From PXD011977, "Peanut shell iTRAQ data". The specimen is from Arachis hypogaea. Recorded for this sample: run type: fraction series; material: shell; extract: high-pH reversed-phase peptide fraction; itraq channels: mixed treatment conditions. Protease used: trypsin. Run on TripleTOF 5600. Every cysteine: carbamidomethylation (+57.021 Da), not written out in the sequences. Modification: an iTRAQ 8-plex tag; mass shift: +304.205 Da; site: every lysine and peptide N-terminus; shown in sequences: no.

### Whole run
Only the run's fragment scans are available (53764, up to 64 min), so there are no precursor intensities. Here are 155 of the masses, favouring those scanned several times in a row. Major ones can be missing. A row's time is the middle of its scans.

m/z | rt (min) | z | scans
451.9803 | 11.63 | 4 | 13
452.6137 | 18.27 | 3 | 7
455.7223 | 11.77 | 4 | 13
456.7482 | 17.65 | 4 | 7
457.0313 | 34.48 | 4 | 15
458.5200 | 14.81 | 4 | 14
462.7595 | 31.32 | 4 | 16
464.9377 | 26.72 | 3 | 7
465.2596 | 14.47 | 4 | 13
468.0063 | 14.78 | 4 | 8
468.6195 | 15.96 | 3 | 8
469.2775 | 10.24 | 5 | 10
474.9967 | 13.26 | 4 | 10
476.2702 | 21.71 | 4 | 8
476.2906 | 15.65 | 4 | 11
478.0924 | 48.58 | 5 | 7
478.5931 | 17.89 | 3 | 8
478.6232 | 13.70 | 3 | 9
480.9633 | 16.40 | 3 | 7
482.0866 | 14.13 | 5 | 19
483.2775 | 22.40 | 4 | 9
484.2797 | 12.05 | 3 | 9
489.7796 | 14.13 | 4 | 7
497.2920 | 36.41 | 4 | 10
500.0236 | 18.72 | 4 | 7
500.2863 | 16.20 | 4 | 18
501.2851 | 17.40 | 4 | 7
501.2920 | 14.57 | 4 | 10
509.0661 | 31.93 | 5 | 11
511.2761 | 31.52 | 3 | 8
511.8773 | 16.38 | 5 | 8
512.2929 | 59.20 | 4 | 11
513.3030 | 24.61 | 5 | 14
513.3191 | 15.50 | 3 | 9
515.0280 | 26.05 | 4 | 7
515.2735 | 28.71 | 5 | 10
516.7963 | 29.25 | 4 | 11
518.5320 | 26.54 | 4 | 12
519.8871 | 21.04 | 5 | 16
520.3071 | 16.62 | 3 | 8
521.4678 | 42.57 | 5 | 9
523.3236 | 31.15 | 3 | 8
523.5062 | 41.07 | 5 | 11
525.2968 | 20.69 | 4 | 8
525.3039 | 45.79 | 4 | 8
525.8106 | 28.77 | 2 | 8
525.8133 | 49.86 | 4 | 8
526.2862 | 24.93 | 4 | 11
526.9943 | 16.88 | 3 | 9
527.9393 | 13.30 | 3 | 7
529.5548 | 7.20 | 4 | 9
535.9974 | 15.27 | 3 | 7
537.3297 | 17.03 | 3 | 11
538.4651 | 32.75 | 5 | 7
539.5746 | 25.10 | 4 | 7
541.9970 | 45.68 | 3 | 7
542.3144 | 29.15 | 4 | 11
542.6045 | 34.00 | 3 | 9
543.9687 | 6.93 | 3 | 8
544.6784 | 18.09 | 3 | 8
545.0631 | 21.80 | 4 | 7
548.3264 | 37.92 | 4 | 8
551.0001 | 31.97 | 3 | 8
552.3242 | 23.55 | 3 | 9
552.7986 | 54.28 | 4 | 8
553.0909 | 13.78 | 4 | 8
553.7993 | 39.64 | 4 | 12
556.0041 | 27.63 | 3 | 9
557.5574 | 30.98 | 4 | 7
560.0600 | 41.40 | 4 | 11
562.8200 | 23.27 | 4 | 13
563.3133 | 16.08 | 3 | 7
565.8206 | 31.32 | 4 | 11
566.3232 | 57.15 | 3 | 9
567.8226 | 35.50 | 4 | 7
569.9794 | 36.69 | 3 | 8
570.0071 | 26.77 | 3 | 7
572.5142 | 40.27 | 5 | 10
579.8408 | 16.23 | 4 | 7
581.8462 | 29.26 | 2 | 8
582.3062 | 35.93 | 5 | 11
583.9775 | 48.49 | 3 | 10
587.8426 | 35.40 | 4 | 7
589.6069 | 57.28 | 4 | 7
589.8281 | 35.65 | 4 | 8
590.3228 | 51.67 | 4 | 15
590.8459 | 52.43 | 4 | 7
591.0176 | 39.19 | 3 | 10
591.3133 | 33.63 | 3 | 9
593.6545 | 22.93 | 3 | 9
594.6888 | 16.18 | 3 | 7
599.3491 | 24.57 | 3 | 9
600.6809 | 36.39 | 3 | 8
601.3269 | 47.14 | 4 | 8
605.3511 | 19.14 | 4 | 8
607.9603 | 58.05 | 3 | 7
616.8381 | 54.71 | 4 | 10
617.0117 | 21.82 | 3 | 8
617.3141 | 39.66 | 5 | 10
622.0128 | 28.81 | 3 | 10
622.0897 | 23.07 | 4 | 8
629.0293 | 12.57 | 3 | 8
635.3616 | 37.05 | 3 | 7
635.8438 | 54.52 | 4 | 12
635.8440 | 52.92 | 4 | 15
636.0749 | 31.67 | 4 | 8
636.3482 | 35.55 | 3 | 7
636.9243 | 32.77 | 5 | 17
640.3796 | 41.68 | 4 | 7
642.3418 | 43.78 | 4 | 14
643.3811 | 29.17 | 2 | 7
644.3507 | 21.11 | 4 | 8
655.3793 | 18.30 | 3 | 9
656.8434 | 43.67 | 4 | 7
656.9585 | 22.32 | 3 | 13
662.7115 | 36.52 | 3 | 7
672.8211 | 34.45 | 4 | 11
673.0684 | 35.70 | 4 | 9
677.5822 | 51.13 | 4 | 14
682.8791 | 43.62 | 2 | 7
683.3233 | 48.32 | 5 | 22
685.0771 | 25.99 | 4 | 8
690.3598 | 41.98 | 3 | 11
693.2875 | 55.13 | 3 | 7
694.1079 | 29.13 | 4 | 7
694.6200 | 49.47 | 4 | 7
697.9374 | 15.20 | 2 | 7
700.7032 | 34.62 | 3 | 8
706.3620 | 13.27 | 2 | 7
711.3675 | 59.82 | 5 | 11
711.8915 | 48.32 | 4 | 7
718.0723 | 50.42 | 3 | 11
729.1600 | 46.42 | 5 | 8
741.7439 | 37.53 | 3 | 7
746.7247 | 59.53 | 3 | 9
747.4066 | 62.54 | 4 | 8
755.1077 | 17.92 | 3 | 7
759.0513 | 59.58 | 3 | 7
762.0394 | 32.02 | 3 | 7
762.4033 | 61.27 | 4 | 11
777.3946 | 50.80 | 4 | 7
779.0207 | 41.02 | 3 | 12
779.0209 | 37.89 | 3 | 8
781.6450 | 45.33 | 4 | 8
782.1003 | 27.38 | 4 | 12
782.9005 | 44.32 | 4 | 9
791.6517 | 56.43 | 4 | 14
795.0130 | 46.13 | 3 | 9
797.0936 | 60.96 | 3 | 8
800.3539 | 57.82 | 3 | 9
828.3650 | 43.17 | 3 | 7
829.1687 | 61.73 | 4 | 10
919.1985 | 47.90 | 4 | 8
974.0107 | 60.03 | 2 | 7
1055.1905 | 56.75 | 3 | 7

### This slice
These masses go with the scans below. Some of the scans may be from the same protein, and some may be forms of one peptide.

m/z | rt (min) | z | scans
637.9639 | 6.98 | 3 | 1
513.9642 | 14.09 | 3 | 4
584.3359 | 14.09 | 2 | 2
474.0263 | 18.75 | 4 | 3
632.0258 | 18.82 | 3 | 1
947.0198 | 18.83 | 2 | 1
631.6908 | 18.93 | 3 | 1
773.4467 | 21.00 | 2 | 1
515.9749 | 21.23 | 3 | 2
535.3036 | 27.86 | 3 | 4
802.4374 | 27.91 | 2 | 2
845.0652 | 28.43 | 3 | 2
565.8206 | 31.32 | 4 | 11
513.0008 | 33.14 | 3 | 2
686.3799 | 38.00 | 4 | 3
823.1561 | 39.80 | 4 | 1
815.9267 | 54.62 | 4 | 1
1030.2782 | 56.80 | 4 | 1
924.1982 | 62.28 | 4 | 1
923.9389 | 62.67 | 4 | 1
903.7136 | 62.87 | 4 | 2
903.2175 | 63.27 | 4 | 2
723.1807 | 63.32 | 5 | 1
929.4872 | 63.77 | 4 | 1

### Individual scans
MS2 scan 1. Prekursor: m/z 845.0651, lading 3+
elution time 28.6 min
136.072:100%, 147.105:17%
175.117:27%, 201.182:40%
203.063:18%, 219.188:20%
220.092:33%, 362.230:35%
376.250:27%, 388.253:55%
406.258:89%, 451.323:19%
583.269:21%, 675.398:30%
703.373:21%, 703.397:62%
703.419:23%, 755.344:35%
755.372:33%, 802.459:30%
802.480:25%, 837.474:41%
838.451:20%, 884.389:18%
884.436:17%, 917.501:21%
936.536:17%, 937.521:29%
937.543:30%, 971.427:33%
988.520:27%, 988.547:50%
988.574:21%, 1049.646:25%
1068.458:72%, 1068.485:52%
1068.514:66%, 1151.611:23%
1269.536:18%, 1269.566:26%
Assigned peaks: 175.117: y1, 755.344: y6, 884.389: y7, 971.427: y8, 1068.485: y9, 1269.566: y11, 406.258: b1, 703.397: b4, 802.459: b5, 917.501: b6, 988.520: b7, 1151.611: b8, 675.398: a4, 583.269: internal-PAEVN[+0.9840]A
Match: TPAEVN[+0.9840]AYLSNPSEYTNAMR
Probability: 0.98
Source protein: E1 ubiquitin-activating enzyme (Ahy_A07g032472, A0A445C6Y4)

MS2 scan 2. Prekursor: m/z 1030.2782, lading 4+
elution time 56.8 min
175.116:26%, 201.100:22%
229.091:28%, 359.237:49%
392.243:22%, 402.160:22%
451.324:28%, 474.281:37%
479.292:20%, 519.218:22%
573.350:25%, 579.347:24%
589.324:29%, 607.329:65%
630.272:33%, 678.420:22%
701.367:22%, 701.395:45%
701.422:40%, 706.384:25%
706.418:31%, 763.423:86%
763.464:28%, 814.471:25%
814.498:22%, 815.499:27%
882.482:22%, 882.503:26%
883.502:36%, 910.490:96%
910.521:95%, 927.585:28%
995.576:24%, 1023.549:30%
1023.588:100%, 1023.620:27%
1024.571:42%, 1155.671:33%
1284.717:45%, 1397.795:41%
Assigned peaks: 175.116: y1, 359.237: y3, 701.395: y6, 814.471: y7, 1155.671: y10, 1397.795: y12, 392.243: b1, 607.329: b3, 763.423: b5, 910.490: b6, 1023.588: b7, 910.521: y8-NH3, 1024.571: y9-NH3, 589.324: b3-H2O, 579.347: a3, 995.576: a7, 201.100: internal-NN-CO, 229.091: internal-NN, 402.160: internal-TGDQ
Match: SSQVGFIPMTGDQPTTSITIGGLQLENNLIQVDLAR
Probability: 0.90
Source protein: Peptidase A1 domain-containing protein (Ahy_A09g043452, A0A445BI98)

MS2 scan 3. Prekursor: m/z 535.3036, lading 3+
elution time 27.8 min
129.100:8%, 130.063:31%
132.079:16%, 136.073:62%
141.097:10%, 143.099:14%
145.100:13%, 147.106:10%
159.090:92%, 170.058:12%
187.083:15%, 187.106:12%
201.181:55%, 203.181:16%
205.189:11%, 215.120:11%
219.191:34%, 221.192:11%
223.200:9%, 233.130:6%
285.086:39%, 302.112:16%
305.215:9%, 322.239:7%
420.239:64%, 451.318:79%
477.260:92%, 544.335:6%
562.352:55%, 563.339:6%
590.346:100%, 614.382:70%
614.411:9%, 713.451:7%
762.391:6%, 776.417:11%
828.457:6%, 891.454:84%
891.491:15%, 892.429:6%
Assigned peaks: 451.318: y1, 614.382: y2, 713.451: y3, 420.239: b1, 477.260: b2, 590.346: b3, 776.417: b4, 891.454: b5, 562.352: a3, 302.112: internal-WD, 136.073: Y immonium, 159.090: W immonium, 305.215: intact tag
Match: DGLWDVYK
Probability: 0.99
Source protein: Acetoacetyl-coenzyme A thiolase (ACAT, A0A0R4UZT6)

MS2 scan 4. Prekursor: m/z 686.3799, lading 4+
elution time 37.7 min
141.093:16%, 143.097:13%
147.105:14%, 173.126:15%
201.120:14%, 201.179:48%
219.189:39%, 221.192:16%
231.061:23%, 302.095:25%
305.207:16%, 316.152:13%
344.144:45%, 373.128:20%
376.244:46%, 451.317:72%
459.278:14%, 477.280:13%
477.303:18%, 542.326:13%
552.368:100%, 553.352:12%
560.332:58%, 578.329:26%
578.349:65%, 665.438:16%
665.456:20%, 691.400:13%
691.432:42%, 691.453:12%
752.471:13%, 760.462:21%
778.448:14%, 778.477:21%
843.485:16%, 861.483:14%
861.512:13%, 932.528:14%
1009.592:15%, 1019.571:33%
Assigned peaks: 451.317: y1, 552.368: y2, 665.456: y3, 376.244: b1, 477.303: b2, 578.349: b3, 691.432: b4, 778.448: b5, 459.278: b2-H2O, 560.332: b3-H2O, 760.462: b5-H2O, 861.512: b6-H2O, 932.528: b7-H2O, 1019.571: b8-H2O, 231.061: internal-DD, 316.152: internal-SID, 344.144: internal-IDD
Match: ATTLSTASIDDAAVINDLITK selected as M+1
Probability: 0.65
Other candidates: ATTLSTASIDDAAVIN[+0.9840]DLITK (0.20)
A deamidated peptide is hard to tell from a heavier isotope of the unmodified one.
Source protein: E1 ubiquitin-activating enzyme (Ahy_A07g032472, A0A445C6Y4)

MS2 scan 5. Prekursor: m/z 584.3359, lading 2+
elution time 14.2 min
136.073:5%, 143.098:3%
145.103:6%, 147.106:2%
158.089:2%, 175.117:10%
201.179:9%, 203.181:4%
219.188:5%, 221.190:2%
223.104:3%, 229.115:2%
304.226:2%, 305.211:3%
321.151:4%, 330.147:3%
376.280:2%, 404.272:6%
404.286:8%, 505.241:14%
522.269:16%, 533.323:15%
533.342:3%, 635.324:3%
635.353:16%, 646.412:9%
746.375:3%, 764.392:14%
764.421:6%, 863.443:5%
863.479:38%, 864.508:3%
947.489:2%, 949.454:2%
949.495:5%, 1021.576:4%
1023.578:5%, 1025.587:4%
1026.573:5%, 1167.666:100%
Assigned peaks: 175.117: y1, 522.269: y4, 635.353: y5, 764.392: y6, 404.286: b1, 533.323: b2, 646.412: b3, 158.089: y1-NH3, 321.151: y2-NH3, 505.241: y4-NH3, 746.375: y6-H2O, 376.280: a1, 1167.666: p, 136.073: Y immonium
Match: VEIPSYR
Probability: 0.95
Source protein: E1 ubiquitin-activating enzyme (Ahy_A07g032472, A0A445C6Y4)

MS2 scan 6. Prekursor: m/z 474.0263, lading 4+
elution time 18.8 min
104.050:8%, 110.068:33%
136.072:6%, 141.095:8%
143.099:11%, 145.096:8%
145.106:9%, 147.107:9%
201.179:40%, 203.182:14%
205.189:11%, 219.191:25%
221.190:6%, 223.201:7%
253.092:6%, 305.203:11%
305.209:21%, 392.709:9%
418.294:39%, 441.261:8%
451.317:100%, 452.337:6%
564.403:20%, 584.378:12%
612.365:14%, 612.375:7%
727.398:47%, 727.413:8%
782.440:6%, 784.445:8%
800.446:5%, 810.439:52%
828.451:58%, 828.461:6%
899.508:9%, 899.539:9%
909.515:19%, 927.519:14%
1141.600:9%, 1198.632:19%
Assigned peaks: 451.317: y1, 564.403: y2, 418.294: b1, 612.375: b3, 727.398: b4, 828.451: b5, 927.519: b6, 1141.600: b8, 1198.632: b9, 810.439: b5-H2O, 909.515: b6-H2O, 584.378: a3, 253.092: internal-HD, 104.050: M immonium, 110.068: H immonium, 305.209: intact tag
Match: LGHDTVVDGMIK
Probability: 0.99
Source protein: Acetoacetyl-coenzyme A thiolase (ACAT, A0A0R4UZT6)

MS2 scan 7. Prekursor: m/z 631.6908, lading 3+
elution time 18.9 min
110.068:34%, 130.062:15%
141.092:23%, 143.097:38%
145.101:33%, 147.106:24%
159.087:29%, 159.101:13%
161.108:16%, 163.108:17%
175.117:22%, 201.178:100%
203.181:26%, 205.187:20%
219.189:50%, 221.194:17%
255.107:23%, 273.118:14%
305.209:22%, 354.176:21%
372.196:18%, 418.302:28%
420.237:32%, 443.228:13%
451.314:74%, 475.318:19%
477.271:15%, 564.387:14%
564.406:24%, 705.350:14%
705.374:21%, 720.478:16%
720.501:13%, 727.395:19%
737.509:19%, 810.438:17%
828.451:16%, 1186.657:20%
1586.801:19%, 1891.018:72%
The same neutral mass as scan 6, at another charge and at about the same time. Shared peaks include scan 6's b1, b4, b5, y1 and y2.
Assigned peaks: 451.314: y1, 564.406: y2, 418.302: b1, 475.318: b2, 727.395: b4, 828.451: b5, 810.438: b5-H2O
Match: LGHDTVVDGMIK
Probability: 0.99
Source protein: Acetoacetyl-coenzyme A thiolase (ACAT, A0A0R4UZT6)

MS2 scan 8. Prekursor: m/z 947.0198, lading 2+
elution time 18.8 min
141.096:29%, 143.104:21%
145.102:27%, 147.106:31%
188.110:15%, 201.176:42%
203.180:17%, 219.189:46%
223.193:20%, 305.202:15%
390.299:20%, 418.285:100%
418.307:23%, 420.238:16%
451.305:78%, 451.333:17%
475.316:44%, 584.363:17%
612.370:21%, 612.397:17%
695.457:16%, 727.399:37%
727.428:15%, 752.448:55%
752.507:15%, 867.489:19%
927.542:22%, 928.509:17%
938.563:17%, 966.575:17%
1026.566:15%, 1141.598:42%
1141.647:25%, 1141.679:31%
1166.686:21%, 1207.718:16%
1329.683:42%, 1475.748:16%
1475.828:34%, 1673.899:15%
The same neutral mass as scan 6, in a different charge state and at about the same time. Shared peaks include scan 6's b3, b4 and b8.
Assigned peaks: 867.489: y5, 966.575: y6, 1166.686: y8, 475.316: b2, 612.370: b3, 727.399: b4, 1141.598: b8, 1329.683: b10, 390.299: a1
Match: LGHDTVVDGMIK
Probability: 0.99
Source protein: Acetoacetyl-coenzyme A thiolase (ACAT, A0A0R4UZT6)

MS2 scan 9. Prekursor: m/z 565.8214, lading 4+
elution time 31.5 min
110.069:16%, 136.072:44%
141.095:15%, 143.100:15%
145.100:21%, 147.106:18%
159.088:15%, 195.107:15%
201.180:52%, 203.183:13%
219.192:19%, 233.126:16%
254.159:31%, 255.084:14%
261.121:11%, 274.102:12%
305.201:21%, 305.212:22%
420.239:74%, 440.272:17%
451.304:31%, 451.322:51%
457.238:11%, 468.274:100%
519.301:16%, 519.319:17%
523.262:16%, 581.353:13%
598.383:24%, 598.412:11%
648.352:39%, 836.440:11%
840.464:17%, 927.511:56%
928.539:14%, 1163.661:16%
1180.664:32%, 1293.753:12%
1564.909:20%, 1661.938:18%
Assigned peaks: 523.262: y4, 927.511: y8, 1180.664: y10, 1293.753: y11, 1564.909: y14, 840.464: y15^2, 468.274: b1, 581.353: b2, 1661.938: y15-H2O, 836.440: b5-H2O, 274.102: internal-N[+0.9840]GT, 305.212: intact tag
Match: YIN[+0.9840]GTIIPRPPPIQYGR
Probability: 0.65
Source protein: MORF/ORRM1/DAG-like MORF domain-containing protein (Ahy_A04g021409, A0A445DK94), if the peptide is right

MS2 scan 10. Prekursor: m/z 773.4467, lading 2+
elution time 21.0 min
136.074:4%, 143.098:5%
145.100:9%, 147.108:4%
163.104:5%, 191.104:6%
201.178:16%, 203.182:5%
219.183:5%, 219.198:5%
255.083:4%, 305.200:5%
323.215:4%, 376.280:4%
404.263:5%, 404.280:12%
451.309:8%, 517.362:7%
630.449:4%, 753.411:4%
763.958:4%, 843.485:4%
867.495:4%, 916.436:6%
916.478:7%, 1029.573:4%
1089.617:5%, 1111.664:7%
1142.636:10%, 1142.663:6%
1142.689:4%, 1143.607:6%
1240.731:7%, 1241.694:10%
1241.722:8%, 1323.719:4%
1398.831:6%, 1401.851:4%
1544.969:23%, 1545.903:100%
Assigned peaks: 916.478: y8, 1142.636: y10, 404.280: b1, 517.362: b2, 630.449: b3, 1111.664: b8, 376.280: a1, 1545.903: p, 136.074: Y immonium
Match: VLISGSIHYPR
Probability: 0.90
Source protein: Beta-galactosidase (Ahy_A03g016863, A0A445E4I7)

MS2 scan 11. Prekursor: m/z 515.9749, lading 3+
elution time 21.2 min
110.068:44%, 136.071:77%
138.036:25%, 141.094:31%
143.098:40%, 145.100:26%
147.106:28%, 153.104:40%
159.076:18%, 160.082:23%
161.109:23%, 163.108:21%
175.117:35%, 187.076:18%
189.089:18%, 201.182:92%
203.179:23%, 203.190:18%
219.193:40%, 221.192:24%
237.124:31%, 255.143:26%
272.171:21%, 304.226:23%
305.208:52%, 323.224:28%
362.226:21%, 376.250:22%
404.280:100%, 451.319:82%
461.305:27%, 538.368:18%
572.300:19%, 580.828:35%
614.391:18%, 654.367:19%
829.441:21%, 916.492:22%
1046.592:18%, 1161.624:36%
Assigned peaks: 175.117: y1, 272.171: y2, 572.300: y4, 829.441: y7, 404.280: b1, 255.143: y2-NH3
Match: VLISGSIHYPR
Probability: 0.80
Source protein: Beta-galactosidase (Ahy_A03g016863, A0A445E4I7), if the peptide is right

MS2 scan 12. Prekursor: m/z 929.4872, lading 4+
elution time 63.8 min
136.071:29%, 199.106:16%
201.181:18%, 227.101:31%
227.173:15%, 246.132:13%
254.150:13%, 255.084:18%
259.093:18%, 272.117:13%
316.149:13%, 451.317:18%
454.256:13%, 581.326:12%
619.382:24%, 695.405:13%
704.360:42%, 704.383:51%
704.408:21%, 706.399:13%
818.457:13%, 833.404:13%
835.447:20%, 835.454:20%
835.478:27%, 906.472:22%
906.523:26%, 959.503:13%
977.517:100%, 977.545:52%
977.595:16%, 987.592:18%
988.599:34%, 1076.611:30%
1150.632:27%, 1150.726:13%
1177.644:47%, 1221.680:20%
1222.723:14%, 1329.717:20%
Assigned peaks: 704.383: y6, 1150.632: y10, 1221.680: y11, 619.382: b4, 835.447: b6, 906.472: b7, 977.517: b8, 1076.611: b9, 1177.644: b10, 959.503: b8-H2O
Match: TGGVTDAAVTSTLLGTVESSDLIAYGLIPEFVGR selected as M+1
Probability: 0.60
Source protein: Clp ATPase C-terminal domain-containing protein (Ahy_A08g038004, A0A445BSD6), if the peptide is right

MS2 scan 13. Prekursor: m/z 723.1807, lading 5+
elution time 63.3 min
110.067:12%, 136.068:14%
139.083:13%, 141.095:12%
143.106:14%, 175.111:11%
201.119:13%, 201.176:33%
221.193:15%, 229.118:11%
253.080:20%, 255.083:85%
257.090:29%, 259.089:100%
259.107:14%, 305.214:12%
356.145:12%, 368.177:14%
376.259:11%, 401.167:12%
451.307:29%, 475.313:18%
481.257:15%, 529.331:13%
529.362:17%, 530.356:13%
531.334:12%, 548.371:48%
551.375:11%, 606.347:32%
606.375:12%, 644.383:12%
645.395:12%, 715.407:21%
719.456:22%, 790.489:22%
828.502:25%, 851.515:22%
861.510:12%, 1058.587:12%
Assigned peaks: 548.371: y2, 475.313: b2, 606.347: b3, 719.456: b4, 790.489: b5, 861.510: b6, 530.356: y2-H2O, 531.334: y2-NH3, 1058.587: b8-H2O, 401.167: internal-GLN[+0.9840]D
Match: AVMLAAQSIQLGLN[+0.9840]DVVVAGGMESMSNAPK selected as M+1
Probability: 0.25
Other candidates: AVMLAAQSIQLGLNDVVVAGGMESMSN[+0.9840]APK selected as M+1 (0.15); AVMLAAQSIQLGLN[+0.9840]DVVVAGGMESMSN[+0.9840]APK (0.05)
A deamidated peptide is hard to tell from a heavier isotope of the unmodified one.
Source protein: Acetoacetyl-coenzyme A thiolase (ACAT, A0A0R4UZT6), if the peptide is right

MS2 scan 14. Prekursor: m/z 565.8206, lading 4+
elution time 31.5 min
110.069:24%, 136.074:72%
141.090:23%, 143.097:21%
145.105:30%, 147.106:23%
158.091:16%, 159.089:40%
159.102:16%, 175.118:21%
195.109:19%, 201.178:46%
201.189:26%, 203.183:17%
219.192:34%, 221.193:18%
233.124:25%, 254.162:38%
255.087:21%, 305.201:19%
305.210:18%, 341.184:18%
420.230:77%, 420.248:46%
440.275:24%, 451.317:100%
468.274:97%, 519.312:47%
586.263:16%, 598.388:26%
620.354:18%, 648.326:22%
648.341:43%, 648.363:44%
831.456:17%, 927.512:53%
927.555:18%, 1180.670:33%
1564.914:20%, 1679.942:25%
Assigned peaks: 175.118: y1, 927.512: y8, 1180.670: y10, 1564.914: y14, 1679.942: y15, 468.274: b1, 158.091: y1-NH3, 831.456: y15-H2O^2, 136.074: Y immonium
Match: YIN[+0.9840]GTIIPRPPPIQYGR
Probability: 0.30
Other candidates: YINGTIIPRPPPIQYGR selected as M+1 (0.10)
A deamidated peptide is hard to tell from a heavier isotope of the unmodified one.
Source protein: MORF/ORRM1/DAG-like MORF domain-containing protein (Ahy_A04g021409, A0A445DK94), if the peptide is right

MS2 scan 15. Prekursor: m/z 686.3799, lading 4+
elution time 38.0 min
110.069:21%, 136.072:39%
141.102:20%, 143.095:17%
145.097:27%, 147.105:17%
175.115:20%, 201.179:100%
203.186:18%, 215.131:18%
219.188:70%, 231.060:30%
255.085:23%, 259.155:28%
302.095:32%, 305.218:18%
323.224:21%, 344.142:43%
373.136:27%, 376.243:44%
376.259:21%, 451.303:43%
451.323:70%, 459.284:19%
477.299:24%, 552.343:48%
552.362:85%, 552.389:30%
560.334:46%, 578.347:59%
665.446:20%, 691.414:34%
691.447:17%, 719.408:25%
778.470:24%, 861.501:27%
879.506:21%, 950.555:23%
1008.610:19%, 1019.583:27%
Assigned peaks: 451.323: y1, 552.362: y2, 665.446: y3, 376.243: b1, 477.299: b2, 578.347: b3, 778.470: b5, 879.506: b6, 950.555: b7, 552.343: y7-NH3^2, 459.284: b2-H2O, 560.334: b3-H2O, 861.501: b6-H2O, 1019.583: b8-H2O, 231.060: internal-DD, 373.136: internal-DDAA
Match: ATTLSTASIDDAAVINDLITK selected as M+1
Probability: 0.50
Other candidates: ATTLSTASIDDAAVIN[+0.9840]DLITK (0.30)
A deamidated peptide is hard to tell from a heavier isotope of the unmodified one.
Source protein: E1 ubiquitin-activating enzyme (Ahy_A07g032472, A0A445C6Y4)

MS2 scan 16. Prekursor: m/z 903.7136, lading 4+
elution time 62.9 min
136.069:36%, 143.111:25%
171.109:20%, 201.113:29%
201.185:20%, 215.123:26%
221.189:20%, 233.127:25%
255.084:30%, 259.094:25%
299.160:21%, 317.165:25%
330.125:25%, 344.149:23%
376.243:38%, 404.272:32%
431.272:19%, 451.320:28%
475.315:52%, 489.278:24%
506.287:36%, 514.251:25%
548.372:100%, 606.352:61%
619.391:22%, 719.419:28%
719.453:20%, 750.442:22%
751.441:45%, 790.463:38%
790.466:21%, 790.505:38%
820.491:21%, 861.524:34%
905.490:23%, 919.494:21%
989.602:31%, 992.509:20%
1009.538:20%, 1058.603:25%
Assigned peaks: 451.320: y1, 548.372: y2, 820.491: y5, 376.243: b1, 475.315: b2, 606.352: b3, 719.453: b4, 790.466: b5, 861.524: b6, 1058.603: b8-H2O, 344.149: internal-LN[+0.9840]D
Match: AVMLAAQSIQLGLN[+0.9840]DVVVAGGMESMSNAPK selected as M+1
Probability: 0.55
Other candidates: AVMLAAQSIQ[+0.9840]LGLN[+0.9840]DVVVAGGMESMSNAPK (0.15); AVMLAAQSIQ[+0.9840]LGLNDVVVAGGMESMSNAPK selected as M+1 (0.10)
A deamidated peptide is hard to tell from a heavier isotope of the unmodified one.
Source protein: Acetoacetyl-coenzyme A thiolase (ACAT, A0A0R4UZT6), if the peptide is right

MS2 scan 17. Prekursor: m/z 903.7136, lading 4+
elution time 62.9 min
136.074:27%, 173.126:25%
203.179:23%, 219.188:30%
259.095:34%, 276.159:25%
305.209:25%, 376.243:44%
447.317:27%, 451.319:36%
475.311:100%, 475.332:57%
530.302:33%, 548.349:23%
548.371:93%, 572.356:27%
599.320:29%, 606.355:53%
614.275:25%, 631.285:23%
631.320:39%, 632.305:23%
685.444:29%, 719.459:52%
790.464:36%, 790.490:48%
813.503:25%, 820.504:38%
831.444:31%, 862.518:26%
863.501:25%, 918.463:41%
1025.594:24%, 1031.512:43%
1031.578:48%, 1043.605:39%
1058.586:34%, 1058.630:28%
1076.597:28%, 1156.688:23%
Assigned peaks: 451.319: y1, 548.371: y2, 376.243: b1, 475.311: b2, 606.355: b3, 790.490: b5, 1076.597: b8, 1058.586: b8-H2O, 447.317: a2, 305.209: intact tag
Match: AVMLAAQSIQLGLN[+0.9840]DVVVAGGMESMSNAPK selected as M+1
Probability: 0.30
Other candidates: AVMLAAQSIQLGLN[+0.9840]DVVVAGGMESMSN[+0.9840]APK (0.10); AVMLAAQSIQ[+0.9840]LGLN[+0.9840]DVVVAGGMESMSNAPK (0.05); AVMLAAQSIQ[+0.9840]LGLNDVVVAGGMESMSNAPK selected as M+1 (0.05)
Source protein: Acetoacetyl-coenzyme A thiolase (ACAT, A0A0R4UZT6), if the peptide is right

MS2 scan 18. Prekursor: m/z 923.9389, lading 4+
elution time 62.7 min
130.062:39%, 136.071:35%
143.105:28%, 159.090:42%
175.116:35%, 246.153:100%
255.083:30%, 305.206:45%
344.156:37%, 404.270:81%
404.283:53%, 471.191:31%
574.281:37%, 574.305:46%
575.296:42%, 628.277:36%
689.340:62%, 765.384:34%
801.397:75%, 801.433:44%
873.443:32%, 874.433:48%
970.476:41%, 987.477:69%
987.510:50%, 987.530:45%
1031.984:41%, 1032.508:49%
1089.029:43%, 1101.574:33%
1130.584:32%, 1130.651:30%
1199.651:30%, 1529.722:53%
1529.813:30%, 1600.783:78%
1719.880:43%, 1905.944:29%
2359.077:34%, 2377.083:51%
Assigned peaks: 175.116: y1, 246.153: y2, 574.305: y5, 873.443: y8, 987.477: y9, 1199.651: y11, 404.283: b1, 1130.584: b8, 765.384: b11^2, 1600.783: b12, 874.433: b13^2, 1031.984: b15^2, 1089.029: b16^2, 344.156: y3-NH3, 970.476: y9-NH3, 2377.083: b18-H2O, 159.090: W immonium
Match: VGPETENVFHDAFWENMSVVINALDNVN[+0.9840]AR
Probability: 0.80
Other candidates: VGPETENVFHDAFWENMSVVINALDN[+0.9840]VNAR (0.10)
Positional isomers that this scan does not fully resolve.
Source protein: E1 ubiquitin-activating enzyme (Ahy_A07g032472, A0A445C6Y4)

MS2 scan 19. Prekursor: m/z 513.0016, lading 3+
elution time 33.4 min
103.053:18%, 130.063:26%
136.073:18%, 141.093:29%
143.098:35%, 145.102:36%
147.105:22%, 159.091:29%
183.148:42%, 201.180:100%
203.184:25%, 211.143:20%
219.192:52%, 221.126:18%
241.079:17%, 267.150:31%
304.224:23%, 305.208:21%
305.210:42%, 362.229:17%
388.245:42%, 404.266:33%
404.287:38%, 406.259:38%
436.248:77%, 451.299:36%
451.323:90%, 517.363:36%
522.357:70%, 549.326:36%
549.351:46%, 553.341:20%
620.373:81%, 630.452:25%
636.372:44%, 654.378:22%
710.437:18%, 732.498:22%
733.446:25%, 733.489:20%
Assigned peaks: no assignments
Match: unidentified

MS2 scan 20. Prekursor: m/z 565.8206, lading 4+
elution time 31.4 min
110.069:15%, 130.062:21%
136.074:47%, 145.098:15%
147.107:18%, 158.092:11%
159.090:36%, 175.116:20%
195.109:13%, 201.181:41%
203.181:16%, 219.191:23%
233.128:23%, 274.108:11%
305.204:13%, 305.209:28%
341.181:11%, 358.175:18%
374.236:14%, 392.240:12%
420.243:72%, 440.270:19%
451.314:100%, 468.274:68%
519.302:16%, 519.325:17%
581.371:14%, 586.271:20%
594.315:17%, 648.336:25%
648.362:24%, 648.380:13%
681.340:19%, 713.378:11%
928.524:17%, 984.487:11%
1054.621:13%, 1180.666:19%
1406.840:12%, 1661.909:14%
Assigned peaks: 175.116: y1, 1180.666: y10, 1406.840: y12, 468.274: b1, 581.371: b2, 158.092: y1-NH3, 1661.909: y15-H2O, 274.108: internal-N[+0.9840]GT, 136.074: Y immonium
Match: YIN[+0.9840]GTIIPRPPPIQYGR
Probability: 0.20
Other candidates: YINGTIIPRPPPIQYGR selected as M+1 (0.20)
A deamidated peptide is hard to tell from a heavier isotope of the unmodified one.
Source protein: MORF/ORRM1/DAG-like MORF domain-containing protein (Ahy_A04g021409, A0A445DK94), if the peptide is right

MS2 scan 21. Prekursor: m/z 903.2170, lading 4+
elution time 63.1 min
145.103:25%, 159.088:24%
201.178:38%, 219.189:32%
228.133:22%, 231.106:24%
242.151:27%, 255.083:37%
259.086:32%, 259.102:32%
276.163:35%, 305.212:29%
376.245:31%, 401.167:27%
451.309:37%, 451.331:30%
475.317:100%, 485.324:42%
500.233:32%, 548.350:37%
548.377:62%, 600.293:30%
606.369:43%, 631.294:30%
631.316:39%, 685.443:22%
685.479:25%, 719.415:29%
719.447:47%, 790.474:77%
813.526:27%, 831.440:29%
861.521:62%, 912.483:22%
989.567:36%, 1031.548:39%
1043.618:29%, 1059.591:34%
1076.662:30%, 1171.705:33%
Assigned peaks: 548.377: y2, 376.245: b1, 475.317: b2, 606.369: b3, 719.447: b4, 790.474: b5, 861.521: b6, 989.567: b7, 1059.591: b8-NH3, 228.133: internal-VAG, 305.212: intact tag
Match: AVMLAAQSIQLGLNDVVVAGGMESMSNAPK
Probability: 0.90
Source protein: Acetoacetyl-coenzyme A thiolase (ACAT, A0A0R4UZT6)

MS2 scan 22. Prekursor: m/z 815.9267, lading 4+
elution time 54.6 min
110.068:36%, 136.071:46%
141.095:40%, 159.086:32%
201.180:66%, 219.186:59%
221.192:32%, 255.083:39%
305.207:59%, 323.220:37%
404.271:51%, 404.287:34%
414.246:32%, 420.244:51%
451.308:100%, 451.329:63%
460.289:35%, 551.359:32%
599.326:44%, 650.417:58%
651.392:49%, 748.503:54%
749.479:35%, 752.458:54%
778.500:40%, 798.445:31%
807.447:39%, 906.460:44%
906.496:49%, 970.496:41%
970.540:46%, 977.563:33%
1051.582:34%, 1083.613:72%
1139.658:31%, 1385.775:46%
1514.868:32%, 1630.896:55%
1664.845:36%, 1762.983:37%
Assigned peaks: 414.246: y4, 599.326: y6, 970.496: y10, 1385.775: b10, 807.447: b12^2, 1139.658: b8-H2O, 798.445: b12-H2O^2
Match: RANVDPSLVEEVFFGNVISANVGQAPAR
Probability: 0.60
Source protein: Acetoacetyl-coenzyme A thiolase (ACAT, A0A0R4UZT6), if the peptide is right

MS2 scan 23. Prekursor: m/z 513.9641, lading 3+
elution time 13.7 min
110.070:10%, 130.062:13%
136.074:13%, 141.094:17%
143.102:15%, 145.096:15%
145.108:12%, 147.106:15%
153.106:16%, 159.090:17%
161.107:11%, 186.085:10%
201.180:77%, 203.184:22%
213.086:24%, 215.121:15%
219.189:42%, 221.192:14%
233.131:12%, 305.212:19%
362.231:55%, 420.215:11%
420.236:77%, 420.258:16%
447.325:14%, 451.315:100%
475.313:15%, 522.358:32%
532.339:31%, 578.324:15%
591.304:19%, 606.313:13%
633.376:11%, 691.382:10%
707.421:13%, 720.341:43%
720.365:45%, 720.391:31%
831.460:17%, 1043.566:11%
Assigned peaks: 451.315: y1, 522.358: y2, 707.421: y4, 420.236: b1, 606.313: b2, 720.365: b3, 633.376: y3-NH3, 578.324: a2, 159.090: W immonium, 305.212: intact tag
Match: DWNIGQAK
Probability: 0.99
Source protein: E1 ubiquitin-activating enzyme (Ahy_A07g032472, A0A445C6Y4)

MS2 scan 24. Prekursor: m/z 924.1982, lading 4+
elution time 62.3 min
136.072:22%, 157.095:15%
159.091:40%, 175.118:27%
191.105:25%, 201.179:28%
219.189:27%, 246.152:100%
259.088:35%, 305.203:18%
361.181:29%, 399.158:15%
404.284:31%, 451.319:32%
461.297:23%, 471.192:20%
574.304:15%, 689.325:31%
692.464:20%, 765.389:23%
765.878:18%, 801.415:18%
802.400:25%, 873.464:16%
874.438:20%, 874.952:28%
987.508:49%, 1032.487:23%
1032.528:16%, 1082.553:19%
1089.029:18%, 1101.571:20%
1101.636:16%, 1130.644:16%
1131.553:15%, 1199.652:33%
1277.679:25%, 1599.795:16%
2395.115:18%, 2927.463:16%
Assigned peaks: 175.118: y1, 246.152: y2, 361.181: y3, 574.304: y5, 689.325: y6, 802.400: y7, 873.464: y8, 987.508: y9, 1199.652: y11, 404.284: b1, 461.297: b2, 1277.679: b9, 765.389: b11^2, 874.438: b13^2, 1089.029: b16^2, 2395.115: b18, 1082.553: y10-H2O, 1131.553: y20-NH3^2, 159.091: W immonium
Match: VGPETENVFHDAFWENMSVVINALDNVN[+0.9840]AR selected as M+1
Probability: 0.75
Other candidates: VGPETEN[+0.9840]VFHDAFWENMSVVINALDNVN[+0.9840]AR (0.10)
Source protein: E1 ubiquitin-activating enzyme (Ahy_A07g032472, A0A445C6Y4)

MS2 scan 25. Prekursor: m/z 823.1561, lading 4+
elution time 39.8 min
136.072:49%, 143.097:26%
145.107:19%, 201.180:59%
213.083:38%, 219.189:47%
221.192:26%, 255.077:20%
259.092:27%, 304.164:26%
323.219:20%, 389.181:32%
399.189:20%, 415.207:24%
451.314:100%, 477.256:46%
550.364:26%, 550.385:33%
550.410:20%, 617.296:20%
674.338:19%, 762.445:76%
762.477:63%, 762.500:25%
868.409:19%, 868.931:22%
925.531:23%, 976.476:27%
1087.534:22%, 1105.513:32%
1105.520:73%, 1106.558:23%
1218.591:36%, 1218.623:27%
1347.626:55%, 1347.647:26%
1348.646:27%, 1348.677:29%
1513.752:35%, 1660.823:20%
Assigned peaks: 451.314: y1, 550.385: y2, 762.477: y4, 925.531: y5, 477.256: b2, 415.207: b5^2, 976.476: b6, 1105.520: b7, 1218.591: b8, 1347.647: b9, 674.338: b9^2, 868.409: b13^2, 1513.752: b11-H2O, 1660.823: b12-H2O, 304.164: internal-FGV, 389.181: internal-PSFG, 617.296: internal-PSFGVE, 1348.646: b9 M+1
Match: GDHTNFEIEPSFGVEASELYPDVK selected as M+1
Probability: 0.80
Source protein: a variant or close relative of NmrA-like domain-containing protein (Ahy_A08g037518, A0A445BR63), if the peptide is right

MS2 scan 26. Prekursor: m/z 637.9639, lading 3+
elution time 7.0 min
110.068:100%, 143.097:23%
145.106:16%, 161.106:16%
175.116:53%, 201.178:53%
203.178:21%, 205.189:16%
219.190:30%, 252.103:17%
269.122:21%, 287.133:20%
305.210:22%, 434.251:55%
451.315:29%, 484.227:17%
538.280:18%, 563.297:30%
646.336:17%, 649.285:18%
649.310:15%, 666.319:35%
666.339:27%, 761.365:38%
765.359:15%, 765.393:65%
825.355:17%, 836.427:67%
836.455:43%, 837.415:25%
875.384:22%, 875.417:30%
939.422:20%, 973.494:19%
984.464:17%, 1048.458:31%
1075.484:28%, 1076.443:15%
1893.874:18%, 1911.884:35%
Assigned peaks: 175.116: y1, 666.319: y5, 765.393: y6, 836.427: y7, 973.494: y8, 434.251: b1, 563.297: b2, 825.355: b4, 939.422: b5, 1076.443: b6, 287.133: y2-NH3, 649.285: y5-NH3, 646.336: b3-CH4SO, 761.365: b4-CH4SO, 1911.884: p, 305.210: intact tag
Match: EEM[+15.9949]DNHAVQSFER
Probability: 0.99
Source protein: Acetoacetyl-coenzyme A thiolase (ACAT, A0A0R4UZT6)

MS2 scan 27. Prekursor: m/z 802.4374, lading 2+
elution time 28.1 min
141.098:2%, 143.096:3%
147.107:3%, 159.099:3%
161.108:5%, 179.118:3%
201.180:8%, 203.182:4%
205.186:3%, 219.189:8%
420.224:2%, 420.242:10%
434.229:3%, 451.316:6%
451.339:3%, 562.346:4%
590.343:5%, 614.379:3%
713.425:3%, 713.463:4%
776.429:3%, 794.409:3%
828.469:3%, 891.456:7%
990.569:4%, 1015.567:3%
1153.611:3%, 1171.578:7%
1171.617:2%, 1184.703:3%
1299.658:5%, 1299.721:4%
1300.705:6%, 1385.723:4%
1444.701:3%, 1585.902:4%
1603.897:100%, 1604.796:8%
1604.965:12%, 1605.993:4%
The same neutral mass as scan 3, at another charge and at about the same time. Shared peaks include scan 3's b1, b3, b4, b5, y1, y2 and y3.
Assigned peaks: 451.316: y1, 614.379: y2, 713.463: y3, 828.469: y4, 420.242: b1, 590.343: b3, 776.429: b4, 891.456: b5, 562.346: a3, 1603.897: p
Match: DGLWDVYK
Probability: 0.99
Source protein: Acetoacetyl-coenzyme A thiolase (ACAT, A0A0R4UZT6)

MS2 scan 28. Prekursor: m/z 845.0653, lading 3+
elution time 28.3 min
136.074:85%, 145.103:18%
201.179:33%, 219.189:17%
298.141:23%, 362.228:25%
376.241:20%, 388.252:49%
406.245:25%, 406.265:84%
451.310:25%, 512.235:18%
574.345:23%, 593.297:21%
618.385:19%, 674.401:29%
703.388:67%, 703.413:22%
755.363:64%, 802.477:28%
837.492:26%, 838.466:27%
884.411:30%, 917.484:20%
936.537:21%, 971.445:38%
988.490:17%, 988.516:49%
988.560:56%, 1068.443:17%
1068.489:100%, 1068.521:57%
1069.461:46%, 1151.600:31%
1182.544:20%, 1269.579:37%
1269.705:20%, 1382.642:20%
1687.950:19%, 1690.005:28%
Same precursor as scan 1 and at about the same time. Shared peaks include that scan's b1, b4, b5, b6, b7, b8, y9 and y11.
Assigned peaks: 755.363: y6, 884.411: y7, 1068.489: y9, 1182.544: y10, 1269.579: y11, 1382.642: y12, 406.265: b1, 574.345: b3, 703.388: b4, 802.477: b5, 917.484: b6, 988.516: b7, 1151.600: b8, 971.445: y17-H2O^2, 298.141: internal-PAE, 136.074: Y immonium
Match: TPAEVN[+0.9840]AYLSNPSEYTNAMR
Probability: 0.98
Source protein: E1 ubiquitin-activating enzyme (Ahy_A07g032472, A0A445C6Y4)

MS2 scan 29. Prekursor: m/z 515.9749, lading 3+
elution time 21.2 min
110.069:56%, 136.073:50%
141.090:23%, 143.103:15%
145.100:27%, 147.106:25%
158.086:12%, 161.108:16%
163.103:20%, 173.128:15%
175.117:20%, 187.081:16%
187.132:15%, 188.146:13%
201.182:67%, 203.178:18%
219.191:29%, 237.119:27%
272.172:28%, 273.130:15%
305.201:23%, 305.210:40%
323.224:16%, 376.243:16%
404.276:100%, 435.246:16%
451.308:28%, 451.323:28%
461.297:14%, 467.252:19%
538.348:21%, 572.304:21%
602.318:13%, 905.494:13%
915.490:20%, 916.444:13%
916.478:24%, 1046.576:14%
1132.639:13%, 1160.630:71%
Assigned peaks: 175.117: y1, 272.172: y2, 572.304: y4, 916.478: y8, 404.276: b1, 110.069: H immonium, 136.073: Y immonium
Match: VLISGSIHYPR
Probability: 0.99
Source protein: Beta-galactosidase (Ahy_A03g016863, A0A445E4I7)

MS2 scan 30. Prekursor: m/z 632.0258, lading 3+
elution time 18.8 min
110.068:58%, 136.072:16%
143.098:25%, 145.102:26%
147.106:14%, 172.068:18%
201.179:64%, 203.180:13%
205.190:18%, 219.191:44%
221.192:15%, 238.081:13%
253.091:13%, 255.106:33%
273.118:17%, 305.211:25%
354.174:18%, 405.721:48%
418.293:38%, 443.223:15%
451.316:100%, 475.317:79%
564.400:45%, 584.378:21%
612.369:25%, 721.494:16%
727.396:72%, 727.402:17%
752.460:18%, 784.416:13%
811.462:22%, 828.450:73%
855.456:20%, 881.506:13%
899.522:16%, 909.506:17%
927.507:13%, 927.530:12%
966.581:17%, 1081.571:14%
Assigned peaks: 451.316: y1, 564.400: y2, 752.460: y4, 418.293: b1, 475.317: b2, 612.369: b3, 727.402: b4, 828.450: b5, 405.721: b5-H2O^2, 909.506: b6-H2O, 584.378: a3, 253.091: internal-HD, 305.211: intact tag
Match: LGHDTVVDGMIK selected as M+1
Probability: 0.99
Source protein: Acetoacetyl-coenzyme A thiolase (ACAT, A0A0R4UZT6)

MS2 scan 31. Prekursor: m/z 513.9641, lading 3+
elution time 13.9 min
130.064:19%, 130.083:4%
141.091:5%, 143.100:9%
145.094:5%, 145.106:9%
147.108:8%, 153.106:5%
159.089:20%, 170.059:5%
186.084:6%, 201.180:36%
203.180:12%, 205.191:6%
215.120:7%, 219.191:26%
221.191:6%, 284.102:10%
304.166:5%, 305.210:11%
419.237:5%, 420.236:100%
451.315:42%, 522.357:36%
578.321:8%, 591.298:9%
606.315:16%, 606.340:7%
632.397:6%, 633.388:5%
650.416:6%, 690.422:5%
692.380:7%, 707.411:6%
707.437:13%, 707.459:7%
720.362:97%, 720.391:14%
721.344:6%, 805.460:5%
Same precursor as scan 23 and at about the same time. The peaks in common include that scan's b1, b2, b3, y1, y2 and y4.
Assigned peaks: 451.315: y1, 522.357: y2, 650.416: y3, 707.437: y4, 420.236: b1, 606.315: b2, 720.362: b3, 633.388: y3-NH3, 690.422: y4-NH3, 578.321: a2, 692.380: a3, 159.089: W immonium, 305.210: intact tag
Match: DWNIGQAK
Probability: 0.99
Source protein: E1 ubiquitin-activating enzyme (Ahy_A07g032472, A0A445C6Y4)

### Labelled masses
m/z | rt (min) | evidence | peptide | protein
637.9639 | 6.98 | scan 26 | EEM[+15.9949]DNHAVQSFER | ACAT
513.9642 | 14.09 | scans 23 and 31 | DWNIGQAK | E1 ubiquitin-activating enzyme (A0A445C6Y4)
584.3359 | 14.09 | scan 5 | VEIPSYR | E1 ubiquitin-activating enzyme (A0A445C6Y4)
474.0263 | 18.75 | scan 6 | LGHDTVVDGMIK | ACAT
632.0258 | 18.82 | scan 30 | LGHDTVVDGMIK selected as M+1 | ACAT
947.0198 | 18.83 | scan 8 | LGHDTVVDGMIK | ACAT
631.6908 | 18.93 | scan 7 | LGHDTVVDGMIK | ACAT
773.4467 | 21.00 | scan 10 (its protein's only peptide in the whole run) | VLISGSIHYPR | Beta-galactosidase (A0A445E4I7) (rests on one peptide)
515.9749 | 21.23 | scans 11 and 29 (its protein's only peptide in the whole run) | VLISGSIHYPR | Beta-galactosidase (A0A445E4I7) (rests on one peptide)
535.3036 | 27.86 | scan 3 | DGLWDVYK | ACAT
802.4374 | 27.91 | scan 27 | DGLWDVYK | ACAT
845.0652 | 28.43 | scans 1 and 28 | TPAEVN[+0.9840]AYLSNPSEYTNAMR | E1 ubiquitin-activating enzyme (A0A445C6Y4)
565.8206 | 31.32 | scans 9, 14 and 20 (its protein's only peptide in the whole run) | YIN[+0.9840]GTIIPRPPPIQYGR (uncertain) | MORF/ORRM1/DAG-like MORF domain-containing protein (A0A445DK94), if the peptide is right (rests on one peptide)
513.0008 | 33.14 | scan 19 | unassigned | -
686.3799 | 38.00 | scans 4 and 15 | ATTLSTASIDDAAVINDLITK selected as M+1 (uncertain) | E1 ubiquitin-activating enzyme (A0A445C6Y4)
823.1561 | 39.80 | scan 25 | GDHTNFEIEPSFGVEASELYPDVK selected as M+1 (uncertain) | a variant or close relative of NmrA-like domain-containing protein (A0A445BR63), if the peptide is right
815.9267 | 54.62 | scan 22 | RANVDPSLVEEVFFGNVISANVGQAPAR (uncertain) | ACAT, if the peptide is right
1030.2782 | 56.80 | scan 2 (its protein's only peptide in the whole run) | SSQVGFIPMTGDQPTTSITIGGLQLENNLIQVDLAR | Peptidase A1 domain-containing protein (A0A445BI98) (rests on one peptide)
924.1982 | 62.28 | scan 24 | VGPETENVFHDAFWENMSVVINALDNVN[+0.9840]AR selected as M+1 (modification uncertain) | E1 ubiquitin-activating enzyme (A0A445C6Y4)
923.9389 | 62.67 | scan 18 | VGPETENVFHDAFWENMSVVINALDNVN[+0.9840]AR (site uncertain) | E1 ubiquitin-activating enzyme (A0A445C6Y4)
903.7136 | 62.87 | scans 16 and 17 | AVMLAAQSIQLGLN[+0.9840]DVVVAGGMESMSNAPK selected as M+1 (uncertain) | ACAT, if the peptide is right
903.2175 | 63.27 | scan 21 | AVMLAAQSIQLGLNDVVVAGGMESMSNAPK | ACAT
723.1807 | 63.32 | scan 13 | AVMLAAQSIQLGLN[+0.9840]DVVVAGGMESMSNAPK selected as M+1 (only a guess) | ACAT, if the peptide is right
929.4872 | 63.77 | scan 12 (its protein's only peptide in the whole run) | TGGVTDAAVTSTLLGTVESSDLIAYGLIPEFVGR selected as M+1 (uncertain) | Clp ATPase C-terminal domain-containing protein (A0A445BSD6), if the peptide is right (rests on one peptide)

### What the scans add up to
- Scans 1, 4, 5, 15, 18, 23, 24, 28 and 31: 5 peptides of E1 ubiquitin-activating enzyme (Ahy_A07g032472, A0A445C6Y4). These scans cover residues 651-658, 682-711, 789-808, 947-967 and 1153-1159 of its 1186 residues.
- Scans 3, 6, 7, 8, 21, 26, 27 and 30: 4 peptides of Acetoacetyl-coenzyme A thiolase (ACAT, A0A0R4UZT6). These scans cover residues 104-133, 144-163 and 183-195 of its 404 residues. Scans 13, 16, 17 and 22 may belong here too.